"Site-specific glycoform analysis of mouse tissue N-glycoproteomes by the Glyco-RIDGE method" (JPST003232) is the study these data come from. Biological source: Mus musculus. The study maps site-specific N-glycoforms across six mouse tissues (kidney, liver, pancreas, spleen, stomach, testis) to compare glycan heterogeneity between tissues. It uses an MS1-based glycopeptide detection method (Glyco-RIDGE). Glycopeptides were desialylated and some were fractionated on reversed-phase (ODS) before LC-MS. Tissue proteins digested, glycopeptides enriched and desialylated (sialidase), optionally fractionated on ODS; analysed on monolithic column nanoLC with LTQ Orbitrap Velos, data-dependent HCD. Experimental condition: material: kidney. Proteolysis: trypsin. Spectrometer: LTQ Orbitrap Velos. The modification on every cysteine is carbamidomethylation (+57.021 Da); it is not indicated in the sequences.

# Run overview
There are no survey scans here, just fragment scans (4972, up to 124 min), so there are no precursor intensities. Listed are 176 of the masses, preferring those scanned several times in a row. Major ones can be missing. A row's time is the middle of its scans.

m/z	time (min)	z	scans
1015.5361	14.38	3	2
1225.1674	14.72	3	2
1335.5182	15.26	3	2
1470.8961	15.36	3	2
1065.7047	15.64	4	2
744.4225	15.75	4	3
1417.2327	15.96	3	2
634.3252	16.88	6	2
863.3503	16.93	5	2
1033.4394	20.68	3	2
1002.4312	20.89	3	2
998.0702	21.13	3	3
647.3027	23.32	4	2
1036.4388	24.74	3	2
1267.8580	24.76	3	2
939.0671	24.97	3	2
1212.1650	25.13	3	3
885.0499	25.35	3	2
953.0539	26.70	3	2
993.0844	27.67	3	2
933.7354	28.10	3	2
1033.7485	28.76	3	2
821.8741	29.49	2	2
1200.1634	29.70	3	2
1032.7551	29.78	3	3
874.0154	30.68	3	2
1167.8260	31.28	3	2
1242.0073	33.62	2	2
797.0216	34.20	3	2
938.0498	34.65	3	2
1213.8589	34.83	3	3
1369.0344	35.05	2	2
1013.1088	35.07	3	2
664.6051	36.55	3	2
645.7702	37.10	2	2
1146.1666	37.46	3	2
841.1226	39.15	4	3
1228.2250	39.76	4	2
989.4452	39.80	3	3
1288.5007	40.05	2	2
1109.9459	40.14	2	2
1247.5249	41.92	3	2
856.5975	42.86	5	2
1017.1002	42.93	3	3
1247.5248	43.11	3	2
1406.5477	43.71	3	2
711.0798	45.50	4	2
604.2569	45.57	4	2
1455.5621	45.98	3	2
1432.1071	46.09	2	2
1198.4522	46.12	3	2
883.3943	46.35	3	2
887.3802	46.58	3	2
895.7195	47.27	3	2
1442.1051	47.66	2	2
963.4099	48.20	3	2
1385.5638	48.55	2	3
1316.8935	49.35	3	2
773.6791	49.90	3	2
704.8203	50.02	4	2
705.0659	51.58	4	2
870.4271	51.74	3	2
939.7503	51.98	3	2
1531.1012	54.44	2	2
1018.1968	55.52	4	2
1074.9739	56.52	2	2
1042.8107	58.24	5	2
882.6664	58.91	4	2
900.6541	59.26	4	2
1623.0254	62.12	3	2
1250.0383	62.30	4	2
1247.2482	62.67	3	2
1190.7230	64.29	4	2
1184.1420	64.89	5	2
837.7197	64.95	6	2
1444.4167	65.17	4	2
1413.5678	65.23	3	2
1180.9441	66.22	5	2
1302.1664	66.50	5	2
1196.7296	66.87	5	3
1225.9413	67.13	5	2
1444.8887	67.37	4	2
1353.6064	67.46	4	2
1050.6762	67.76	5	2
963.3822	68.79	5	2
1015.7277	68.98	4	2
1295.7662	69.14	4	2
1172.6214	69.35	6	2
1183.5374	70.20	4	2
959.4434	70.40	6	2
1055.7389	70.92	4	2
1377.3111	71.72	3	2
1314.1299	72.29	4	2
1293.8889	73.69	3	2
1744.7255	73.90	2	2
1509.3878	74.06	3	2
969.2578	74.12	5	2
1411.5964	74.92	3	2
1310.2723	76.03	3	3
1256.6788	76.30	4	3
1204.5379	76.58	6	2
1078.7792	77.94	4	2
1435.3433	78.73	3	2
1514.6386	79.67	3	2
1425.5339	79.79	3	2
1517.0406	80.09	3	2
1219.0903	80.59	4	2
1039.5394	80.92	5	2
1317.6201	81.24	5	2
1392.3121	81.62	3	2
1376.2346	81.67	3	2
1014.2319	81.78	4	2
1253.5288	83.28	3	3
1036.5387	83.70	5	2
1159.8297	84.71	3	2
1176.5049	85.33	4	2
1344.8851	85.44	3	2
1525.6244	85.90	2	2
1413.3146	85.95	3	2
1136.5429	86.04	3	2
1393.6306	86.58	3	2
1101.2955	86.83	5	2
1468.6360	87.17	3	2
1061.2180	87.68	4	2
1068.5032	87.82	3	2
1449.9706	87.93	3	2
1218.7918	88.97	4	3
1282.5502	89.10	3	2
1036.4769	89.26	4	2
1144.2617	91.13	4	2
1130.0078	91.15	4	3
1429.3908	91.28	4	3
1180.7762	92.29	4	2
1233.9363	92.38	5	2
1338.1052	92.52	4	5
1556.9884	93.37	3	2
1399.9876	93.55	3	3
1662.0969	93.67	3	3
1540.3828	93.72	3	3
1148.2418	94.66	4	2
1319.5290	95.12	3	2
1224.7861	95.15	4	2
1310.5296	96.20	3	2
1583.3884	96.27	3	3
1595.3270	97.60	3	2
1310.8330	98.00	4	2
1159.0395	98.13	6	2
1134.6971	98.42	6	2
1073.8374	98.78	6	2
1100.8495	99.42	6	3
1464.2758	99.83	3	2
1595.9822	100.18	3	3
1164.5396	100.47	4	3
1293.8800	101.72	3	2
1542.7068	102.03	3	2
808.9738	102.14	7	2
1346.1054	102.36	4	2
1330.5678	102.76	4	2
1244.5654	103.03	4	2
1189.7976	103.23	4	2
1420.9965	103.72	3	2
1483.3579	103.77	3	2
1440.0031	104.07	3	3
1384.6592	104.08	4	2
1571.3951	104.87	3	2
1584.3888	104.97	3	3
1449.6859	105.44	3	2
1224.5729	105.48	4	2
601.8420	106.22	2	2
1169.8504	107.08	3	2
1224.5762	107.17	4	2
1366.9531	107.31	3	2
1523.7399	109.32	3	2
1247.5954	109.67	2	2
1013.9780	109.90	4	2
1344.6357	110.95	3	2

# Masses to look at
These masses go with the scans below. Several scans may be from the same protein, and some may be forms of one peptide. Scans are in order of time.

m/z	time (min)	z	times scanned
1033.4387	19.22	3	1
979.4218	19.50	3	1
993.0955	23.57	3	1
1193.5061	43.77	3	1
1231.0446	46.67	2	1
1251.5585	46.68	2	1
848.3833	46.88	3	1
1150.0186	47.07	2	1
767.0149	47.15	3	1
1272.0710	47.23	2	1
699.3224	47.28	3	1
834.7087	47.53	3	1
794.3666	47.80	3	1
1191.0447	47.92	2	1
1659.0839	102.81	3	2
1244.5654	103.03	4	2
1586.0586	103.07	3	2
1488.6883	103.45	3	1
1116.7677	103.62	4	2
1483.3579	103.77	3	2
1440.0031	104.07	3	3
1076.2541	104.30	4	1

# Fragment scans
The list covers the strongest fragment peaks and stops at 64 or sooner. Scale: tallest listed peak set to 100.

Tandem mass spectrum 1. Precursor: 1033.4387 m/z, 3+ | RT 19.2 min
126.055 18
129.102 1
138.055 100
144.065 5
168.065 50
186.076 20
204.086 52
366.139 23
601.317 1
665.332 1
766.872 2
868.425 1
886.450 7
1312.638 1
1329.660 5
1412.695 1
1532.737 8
Rank 1: not identified

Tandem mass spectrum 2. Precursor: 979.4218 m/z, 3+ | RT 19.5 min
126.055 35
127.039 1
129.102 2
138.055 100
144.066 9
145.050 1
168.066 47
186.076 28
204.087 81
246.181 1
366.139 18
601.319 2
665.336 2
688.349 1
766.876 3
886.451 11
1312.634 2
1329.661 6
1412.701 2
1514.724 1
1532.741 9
Rank 1: GNGSKPTSPEEVK, glycosylated (about 1607 Da of glycan, composition uncertain)
Probability correct: 90%
Could also be: -
Protein: Collagen alpha-1(XIV) chain (Col14a1, Q80X19)
Ion assignments: y(1)-18 129.10, HexNAc fragment 138.06, HexNAc fragment 144.07, HexNAc-2H2O 168.07, HexNAc-H2O 186.08, HexNAc 204.09, y(2) 246.18, HexHexNAc 366.14, y(5) 601.32, Y0^2+ 665.34, y(6) 688.35, Y1^2+ 766.88, y(8) 886.45, Y0 1329.66, Y1 1532.74

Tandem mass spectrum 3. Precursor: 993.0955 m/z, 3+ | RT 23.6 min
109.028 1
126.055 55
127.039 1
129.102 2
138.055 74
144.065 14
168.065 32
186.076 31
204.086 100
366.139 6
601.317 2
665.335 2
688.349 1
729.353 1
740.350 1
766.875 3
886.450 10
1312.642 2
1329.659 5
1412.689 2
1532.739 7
Rank 1: GNGSKPTSPEEVK plus an N-glycan near 1648 Da; its composition is open
Probability correct: 90%
Could also be: -
Protein: Collagen alpha-1(XIV) chain (Col14a1, Q80X19)
Ion assignments: y(1)-18 129.10, HexNAc fragment 138.06, HexNAc fragment 144.07, HexNAc-2H2O 168.07, HexNAc-H2O 186.08, HexNAc 204.09, HexHexNAc 366.14, y(5) 601.32, Y0^2+ 665.34, y(6) 688.35, b(8) 729.35, Y1^2+ 766.88, y(8) 886.45, Y0 1329.66, Y1 1532.74

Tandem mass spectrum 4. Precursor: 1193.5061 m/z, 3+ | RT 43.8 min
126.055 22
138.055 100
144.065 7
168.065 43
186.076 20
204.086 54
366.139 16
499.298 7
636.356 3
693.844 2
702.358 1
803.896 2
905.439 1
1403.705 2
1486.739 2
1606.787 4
Rank 1: unidentified

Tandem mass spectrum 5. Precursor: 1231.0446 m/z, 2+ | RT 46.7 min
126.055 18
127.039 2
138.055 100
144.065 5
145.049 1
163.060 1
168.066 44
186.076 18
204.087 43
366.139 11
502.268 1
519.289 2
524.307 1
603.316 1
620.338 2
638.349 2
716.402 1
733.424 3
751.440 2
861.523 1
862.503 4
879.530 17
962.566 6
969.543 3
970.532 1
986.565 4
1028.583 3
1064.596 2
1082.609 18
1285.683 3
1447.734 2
Rank 1: KLN[Glycan:HexNAc3Hex6]YTLK
Probability correct: 90%
Could also be: -
Protein: Aminopeptidase N (Anpep, P97449)
Ion assignments: HexNAc fragment 138.06, HexNAc fragment 144.07, HexNAc-2H2O 168.07, HexNAc-H2O 186.08, HexNAc 204.09, HexHexNAc 366.14, b(4)-17 502.27, b(4) 519.29, y(4) 524.31, b(5)-17 603.32, b(5) 620.34, y(5) 638.35, b(6)-17 716.40, b(6) 733.42, y(6) 751.44, Y0 879.53, Y1 1082.61, Y2 1285.68, Y3 1447.73

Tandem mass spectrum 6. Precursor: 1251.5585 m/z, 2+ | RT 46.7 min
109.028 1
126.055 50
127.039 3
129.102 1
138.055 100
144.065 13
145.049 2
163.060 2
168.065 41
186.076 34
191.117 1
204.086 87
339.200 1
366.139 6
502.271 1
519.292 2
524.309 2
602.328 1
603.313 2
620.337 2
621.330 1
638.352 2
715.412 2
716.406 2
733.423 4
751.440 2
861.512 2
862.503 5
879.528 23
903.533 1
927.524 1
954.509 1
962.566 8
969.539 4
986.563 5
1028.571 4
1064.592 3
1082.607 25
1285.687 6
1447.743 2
Rank 1: KLN[Glycan:HexNAc4Hex5]YTLK
Probability correct: 90%
Could also be: -
Protein: Aminopeptidase N (Anpep, P97449)
Ion assignments: y(1)-18 129.10, HexNAc fragment 138.06, HexNAc fragment 144.07, HexNAc-2H2O 168.07, HexNAc-H2O 186.08, HexNAc 204.09, b(3)-17 339.20, HexHexNAc 366.14, b(4)-17 502.27, b(4) 519.29, y(4) 524.31, b(5)-18 602.33, b(5)-17 603.31, b(5) 620.34, y(5)-17 621.33, y(5) 638.35, b(6)-18 715.41, b(6)-17 716.41, b(6) 733.42, y(6) 751.44, Y0 879.53, Y1 1082.61, Y2 1285.69, Y3 1447.74

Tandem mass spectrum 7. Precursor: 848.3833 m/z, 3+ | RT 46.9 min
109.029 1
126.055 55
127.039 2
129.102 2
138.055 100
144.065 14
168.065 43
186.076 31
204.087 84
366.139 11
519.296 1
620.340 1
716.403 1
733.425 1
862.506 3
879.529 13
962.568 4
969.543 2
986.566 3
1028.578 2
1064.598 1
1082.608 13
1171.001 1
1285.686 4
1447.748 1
Rank 1: KLN[Glycan:HexNAc5Hex4]YTLK
Probability correct: 90%
Could also be: -
Protein: Aminopeptidase N (Anpep, P97449)
Ion assignments: y(1)-18 129.10, HexNAc fragment 138.06, HexNAc fragment 144.07, HexNAc-2H2O 168.07, HexNAc-H2O 186.08, HexNAc 204.09, HexHexNAc 366.14, b(4) 519.30, b(5) 620.34, b(6)-17 716.40, b(6) 733.43, Y0 879.53, Y1 1082.61, Y2 1285.69, Y3 1447.75

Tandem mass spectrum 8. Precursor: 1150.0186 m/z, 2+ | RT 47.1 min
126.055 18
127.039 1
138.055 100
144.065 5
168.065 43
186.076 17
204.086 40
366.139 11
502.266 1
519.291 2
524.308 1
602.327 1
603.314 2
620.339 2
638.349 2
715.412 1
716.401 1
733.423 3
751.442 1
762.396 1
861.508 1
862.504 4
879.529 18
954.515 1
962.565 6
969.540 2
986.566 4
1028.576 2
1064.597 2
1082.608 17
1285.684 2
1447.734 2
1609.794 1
Rank 1: KLN[Glycan:HexNAc3Hex5]YTLK
Probability correct: 90%
Could also be: -
Protein: Aminopeptidase N (Anpep, P97449)
Ion assignments: HexNAc fragment 138.06, HexNAc fragment 144.07, HexNAc-2H2O 168.07, HexNAc-H2O 186.08, HexNAc 204.09, HexHexNAc 366.14, b(4)-17 502.27, b(4) 519.29, y(4) 524.31, b(5)-18 602.33, b(5)-17 603.31, b(5) 620.34, y(5) 638.35, b(6)-18 715.41, b(6)-17 716.40, b(6) 733.42, Y0 879.53, Y1 1082.61, Y2 1285.68, Y3 1447.73, Y4 1609.79

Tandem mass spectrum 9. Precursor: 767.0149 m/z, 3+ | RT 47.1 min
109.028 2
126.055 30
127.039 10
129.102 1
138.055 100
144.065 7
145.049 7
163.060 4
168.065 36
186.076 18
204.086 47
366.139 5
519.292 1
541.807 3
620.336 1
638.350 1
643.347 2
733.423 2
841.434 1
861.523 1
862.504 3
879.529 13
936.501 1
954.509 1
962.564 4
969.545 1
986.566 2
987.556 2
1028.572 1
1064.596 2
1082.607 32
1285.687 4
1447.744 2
Rank 1: KLN[Glycan:HexNAc3Hex5]YTLK
Probability correct: 90%
Could also be: -
Protein: Aminopeptidase N (Anpep, P97449)
Ion assignments: y(1)-18 129.10, HexNAc fragment 138.06, HexNAc fragment 144.07, HexNAc-2H2O 168.07, HexNAc-H2O 186.08, HexNAc 204.09, HexHexNAc 366.14, b(4) 519.29, Y1^2+ 541.81, b(5) 620.34, y(5) 638.35, Y2^2+ 643.35, b(6) 733.42, Y0 879.53, Y1 1082.61, Y2 1285.69, Y3 1447.74

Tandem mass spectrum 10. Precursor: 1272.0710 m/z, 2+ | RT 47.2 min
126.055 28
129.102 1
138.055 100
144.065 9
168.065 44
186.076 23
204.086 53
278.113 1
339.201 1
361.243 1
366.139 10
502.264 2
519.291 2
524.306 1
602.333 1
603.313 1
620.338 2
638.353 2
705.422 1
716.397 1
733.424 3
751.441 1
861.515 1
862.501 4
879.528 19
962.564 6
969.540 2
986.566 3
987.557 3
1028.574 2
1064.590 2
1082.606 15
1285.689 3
Rank 1: KLN[Glycan:HexNAc5Hex4]YTLK
Probability correct: 90%
Could also be: -
Protein: Aminopeptidase N (Anpep, P97449)
Ion assignments: y(1)-18 129.10, HexNAc fragment 138.06, HexNAc fragment 144.07, HexNAc-2H2O 168.07, HexNAc-H2O 186.08, HexNAc 204.09, int. NY 278.11, b(3)-17 339.20, y(3) 361.24, HexHexNAc 366.14, b(4)-17 502.26, b(4) 519.29, y(4) 524.31, b(5)-18 602.33, b(5)-17 603.31, b(5) 620.34, y(5) 638.35, a(6) 705.42, b(6)-17 716.40, b(6) 733.42, y(6) 751.44, Y0 879.53, Y1 1082.61, Y2 1285.69

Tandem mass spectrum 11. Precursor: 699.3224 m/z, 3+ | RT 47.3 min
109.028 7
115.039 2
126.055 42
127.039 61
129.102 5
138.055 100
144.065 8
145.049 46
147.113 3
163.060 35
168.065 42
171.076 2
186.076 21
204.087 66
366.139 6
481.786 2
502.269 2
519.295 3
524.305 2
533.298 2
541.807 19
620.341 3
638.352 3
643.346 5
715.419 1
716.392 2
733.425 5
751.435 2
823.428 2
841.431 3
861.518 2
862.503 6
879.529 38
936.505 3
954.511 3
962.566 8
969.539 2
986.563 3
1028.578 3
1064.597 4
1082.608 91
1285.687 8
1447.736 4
Rank 1: KLN[Glycan:HexNAc2Hex5]YTLK
Probability correct: 90%
Could also be: -
Protein: Aminopeptidase N (Anpep, P97449)
Ion assignments: y(1)-18 129.10, HexNAc fragment 138.06, HexNAc fragment 144.07, y(1) 147.11, HexNAc-2H2O 168.07, HexNAc-H2O 186.08, HexNAc 204.09, HexHexNAc 366.14, b(4)-17 502.27, b(4) 519.30, y(4) 524.31, Y1^2+ 541.81, b(5) 620.34, y(5) 638.35, Y2^2+ 643.35, b(6)-18 715.42, b(6)-17 716.39, b(6) 733.43, y(6) 751.44, Y0 879.53, Y1 1082.61, Y2 1285.69, Y3 1447.74

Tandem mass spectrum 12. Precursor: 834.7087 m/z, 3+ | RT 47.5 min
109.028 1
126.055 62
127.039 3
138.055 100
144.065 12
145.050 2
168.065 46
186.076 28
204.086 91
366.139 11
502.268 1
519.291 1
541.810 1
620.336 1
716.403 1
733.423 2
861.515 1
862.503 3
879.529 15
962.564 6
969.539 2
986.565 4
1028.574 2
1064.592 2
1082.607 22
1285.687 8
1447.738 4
Rank 1: KLN[Glycan:HexNAc4Hex5]YTLK
Probability correct: 90%
Could also be: -
Protein: Aminopeptidase N (Anpep, P97449)
Ion assignments: HexNAc fragment 138.06, HexNAc fragment 144.07, HexNAc-2H2O 168.07, HexNAc-H2O 186.08, HexNAc 204.09, HexHexNAc 366.14, b(4)-17 502.27, b(4) 519.29, Y1^2+ 541.81, b(5) 620.34, b(6)-17 716.40, b(6) 733.42, Y0 879.53, Y1 1082.61, Y2 1285.69, Y3 1447.74

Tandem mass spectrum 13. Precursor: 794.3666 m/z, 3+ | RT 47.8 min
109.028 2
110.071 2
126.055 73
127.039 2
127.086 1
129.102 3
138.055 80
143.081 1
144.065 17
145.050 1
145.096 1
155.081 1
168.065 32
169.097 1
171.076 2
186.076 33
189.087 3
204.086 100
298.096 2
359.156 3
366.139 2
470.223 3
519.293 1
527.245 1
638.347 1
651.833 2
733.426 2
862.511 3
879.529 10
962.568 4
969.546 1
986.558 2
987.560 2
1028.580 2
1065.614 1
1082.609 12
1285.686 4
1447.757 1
Rank 1: KLN[Glycan:HexNAc5Hex3]YTLK
Probability correct: 90%
Could also be: -
Protein: Aminopeptidase N (Anpep, P97449)
Ion assignments: y(1)-18 129.10, HexNAc fragment 138.06, HexNAc fragment 144.07, HexNAc-2H2O 168.07, HexNAc-H2O 186.08, HexNAc 204.09, HexHexNAc 366.14, b(4) 519.29, y(5) 638.35, b(6) 733.43, Y0 879.53, Y1 1082.61, Y2 1285.69, Y3 1447.76

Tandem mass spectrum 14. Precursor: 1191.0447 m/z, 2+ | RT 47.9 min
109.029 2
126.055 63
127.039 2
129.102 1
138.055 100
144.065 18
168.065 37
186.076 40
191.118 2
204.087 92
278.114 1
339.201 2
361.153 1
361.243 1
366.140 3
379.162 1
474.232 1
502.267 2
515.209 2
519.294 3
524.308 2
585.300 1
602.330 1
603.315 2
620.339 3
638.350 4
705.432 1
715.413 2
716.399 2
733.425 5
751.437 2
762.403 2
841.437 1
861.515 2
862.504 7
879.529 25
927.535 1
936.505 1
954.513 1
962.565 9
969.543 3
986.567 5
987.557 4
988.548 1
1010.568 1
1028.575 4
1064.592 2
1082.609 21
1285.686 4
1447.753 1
Rank 1: KLN[Glycan:HexNAc5Hex3]YTLK
Probability correct: 90%
Could also be: -
Protein: Aminopeptidase N (Anpep, P97449)
Ion assignments: y(1)-18 129.10, HexNAc fragment 138.06, HexNAc fragment 144.07, HexNAc-2H2O 168.07, HexNAc-H2O 186.08, HexNAc 204.09, int. NY 278.11, b(3)-17 339.20, int. NYT-18 361.15, y(3) 361.24, HexHexNAc 366.14, int. NYT 379.16, b(4)-17 502.27, b(4) 519.29, y(4) 524.31, b(5)-18 602.33, b(5)-17 603.32, b(5) 620.34, y(5) 638.35, a(6) 705.43, b(6)-18 715.41, b(6)-17 716.40, b(6) 733.43, y(6) 751.44, Y0 879.53, Y1 1082.61, Y2 1285.69, Y3 1447.75

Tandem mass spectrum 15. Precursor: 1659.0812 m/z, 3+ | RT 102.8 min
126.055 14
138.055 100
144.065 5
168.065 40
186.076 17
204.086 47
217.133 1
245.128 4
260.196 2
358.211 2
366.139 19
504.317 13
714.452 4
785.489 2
Rank 1: no confident match

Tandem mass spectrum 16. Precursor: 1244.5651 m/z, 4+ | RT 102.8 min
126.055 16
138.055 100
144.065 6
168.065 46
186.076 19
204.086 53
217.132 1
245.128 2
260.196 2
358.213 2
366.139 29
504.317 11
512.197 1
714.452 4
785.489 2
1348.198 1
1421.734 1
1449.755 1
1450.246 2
Rank 1: SNVTRPSEFNYIWIAPIPFLK with an N-glycan of about 2483 Da, composition not settled
Probability correct: 90%
Could also be: -
Protein: Aminopeptidase N (Anpep, P97449)
Ion assignments: HexNAc fragment 138.06, HexNAc fragment 144.07, HexNAc-2H2O 168.07, HexNAc-H2O 186.08, HexNAc 204.09, int. PF-28 217.13, int. PF 245.13, y(2) 260.20, int. IPF 358.21, HexHexNAc 366.14, y(4) 504.32, HexHexNAcFuc 512.20, y(6) 714.45, y(7) 785.49, Y1^2+ 1348.20, Y2^2+ 1449.76, Y2^2+ iso1 1450.25

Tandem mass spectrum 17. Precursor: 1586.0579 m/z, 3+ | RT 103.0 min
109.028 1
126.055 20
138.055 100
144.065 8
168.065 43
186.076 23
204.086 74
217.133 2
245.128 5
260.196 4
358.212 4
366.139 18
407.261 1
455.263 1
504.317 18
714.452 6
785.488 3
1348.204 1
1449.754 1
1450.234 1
Rank 1: SNVTRPSEFNYIWIAPIPFLK with an N-glycan of about 2264 Da, composition not settled
Probability correct: 90%
Could also be: -
Protein: Aminopeptidase N (Anpep, P97449)
Ion assignments: HexNAc fragment 138.06, HexNAc fragment 144.07, HexNAc-2H2O 168.07, HexNAc-H2O 186.08, HexNAc 204.09, int. PF-28 217.13, int. PF 245.13, y(2) 260.20, int. IPF 358.21, HexHexNAc 366.14, y(3) 407.26, int. PIPF 455.26, y(4) 504.32, y(6) 714.45, y(7) 785.49, Y1^2+ 1348.20, Y2^2+ 1449.75

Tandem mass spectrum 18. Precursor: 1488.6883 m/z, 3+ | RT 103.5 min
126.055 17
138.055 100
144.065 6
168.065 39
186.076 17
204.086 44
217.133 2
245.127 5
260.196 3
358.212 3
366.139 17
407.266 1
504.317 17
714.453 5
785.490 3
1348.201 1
Rank 1: no peptide assigned

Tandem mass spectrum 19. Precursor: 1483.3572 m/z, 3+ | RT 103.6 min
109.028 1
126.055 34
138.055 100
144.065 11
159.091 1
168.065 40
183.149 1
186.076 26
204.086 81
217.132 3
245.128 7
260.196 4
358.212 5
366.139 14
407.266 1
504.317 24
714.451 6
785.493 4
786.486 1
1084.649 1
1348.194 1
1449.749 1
Rank 1: SNVTRPSEFNYIWIAPIPFLK, glycosylated (about 1956 Da of glycan, composition uncertain)
Probability correct: 90%
Could also be: -
Protein: Aminopeptidase N (Anpep, P97449)
Ion assignments: HexNAc fragment 138.06, HexNAc fragment 144.07, immonium W 159.09, HexNAc-2H2O 168.07, HexNAc-H2O 186.08, HexNAc 204.09, int. PF-28 217.13, int. PF 245.13, y(2) 260.20, int. IPF 358.21, HexHexNAc 366.14, y(3) 407.27, y(4) 504.32, y(6) 714.45, y(7) 785.49, y(9) 1084.65, Y1^2+ 1348.19, Y2^2+ 1449.75

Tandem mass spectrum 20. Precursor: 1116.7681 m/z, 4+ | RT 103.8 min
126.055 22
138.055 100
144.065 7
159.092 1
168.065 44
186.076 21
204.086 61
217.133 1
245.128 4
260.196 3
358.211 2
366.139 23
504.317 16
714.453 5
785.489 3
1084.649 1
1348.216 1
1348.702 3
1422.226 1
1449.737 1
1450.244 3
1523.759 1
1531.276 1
Rank 1: SNVTRPSEFNYIWIAPIPFLK with an N-glycan of about 1972 Da, composition not settled
Probability correct: 90%
Could also be: -
Protein: Aminopeptidase N (Anpep, P97449)
Ion assignments: HexNAc fragment 138.06, HexNAc fragment 144.07, immonium W 159.09, HexNAc-2H2O 168.07, HexNAc-H2O 186.08, HexNAc 204.09, int. PF-28 217.13, int. PF 245.13, y(2) 260.20, int. IPF 358.21, HexHexNAc 366.14, y(4) 504.32, y(6) 714.45, y(7) 785.49, y(9) 1084.65, Y1^2+ 1348.22, Y2^2+ 1449.74, Y2^2+ iso1 1450.24

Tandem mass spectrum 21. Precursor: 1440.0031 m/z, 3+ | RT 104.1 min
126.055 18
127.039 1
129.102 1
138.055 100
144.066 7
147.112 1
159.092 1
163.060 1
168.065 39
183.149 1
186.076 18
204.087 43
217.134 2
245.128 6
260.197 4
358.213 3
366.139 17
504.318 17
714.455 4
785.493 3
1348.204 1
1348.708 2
Rank 1: no reliable match

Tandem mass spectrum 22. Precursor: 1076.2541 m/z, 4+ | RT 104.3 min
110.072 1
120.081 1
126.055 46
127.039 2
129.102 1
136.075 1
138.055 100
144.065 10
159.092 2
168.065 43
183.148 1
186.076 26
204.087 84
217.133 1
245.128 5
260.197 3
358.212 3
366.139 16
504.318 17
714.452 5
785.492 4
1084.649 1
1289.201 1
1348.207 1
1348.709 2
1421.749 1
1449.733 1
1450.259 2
Rank 1: no confident match

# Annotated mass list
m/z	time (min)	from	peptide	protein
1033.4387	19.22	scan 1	unknown	-
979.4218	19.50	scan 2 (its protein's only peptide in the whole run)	GNGSKPTSPEEVK plus an N-glycan near 1607 Da; its composition is open	Col14a1 (rests on one peptide)
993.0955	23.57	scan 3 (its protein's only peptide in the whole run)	GNGSKPTSPEEVK, glycosylated (about 1648 Da of glycan, composition uncertain)	Col14a1 (rests on one peptide)
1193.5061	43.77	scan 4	unknown	-
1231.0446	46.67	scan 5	KLN[Glycan:HexNAc3Hex6]YTLK	Anpep
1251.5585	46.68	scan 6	KLN[Glycan:HexNAc4Hex5]YTLK	Anpep
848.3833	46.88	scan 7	KLN[Glycan:HexNAc5Hex4]YTLK	Anpep
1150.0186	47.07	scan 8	KLN[Glycan:HexNAc3Hex5]YTLK	Anpep
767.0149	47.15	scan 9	KLN[Glycan:HexNAc3Hex5]YTLK	Anpep
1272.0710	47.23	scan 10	KLN[Glycan:HexNAc5Hex4]YTLK	Anpep
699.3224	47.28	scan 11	KLN[Glycan:HexNAc2Hex5]YTLK	Anpep
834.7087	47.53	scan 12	KLN[Glycan:HexNAc4Hex5]YTLK	Anpep
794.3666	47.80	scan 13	KLN[Glycan:HexNAc5Hex3]YTLK	Anpep
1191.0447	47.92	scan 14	KLN[Glycan:HexNAc5Hex3]YTLK	Anpep
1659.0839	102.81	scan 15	unknown	-
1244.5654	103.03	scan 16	SNVTRPSEFNYIWIAPIPFLK, glycosylated (about 2483 Da of glycan, composition uncertain)	Anpep
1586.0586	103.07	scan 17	SNVTRPSEFNYIWIAPIPFLK carrying about 2264 Da of N-glycan of unsettled composition	Anpep
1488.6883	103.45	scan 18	unknown	-
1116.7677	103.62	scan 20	SNVTRPSEFNYIWIAPIPFLK, glycosylated (about 1972 Da of glycan, composition uncertain)	Anpep
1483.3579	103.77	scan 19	SNVTRPSEFNYIWIAPIPFLK with an N-glycan of about 1956 Da, composition not settled	Anpep
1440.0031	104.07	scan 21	unknown	-
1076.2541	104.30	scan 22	unknown	-

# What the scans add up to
- Scans 5, 6, 7, 8, 9, 10, 11, 12, 13, 14, 16, 17, 19 and 20: 2 peptides of Aminopeptidase N (Anpep, P97449). These scans cover residues 126-132 and 572-592 of its 966 residues.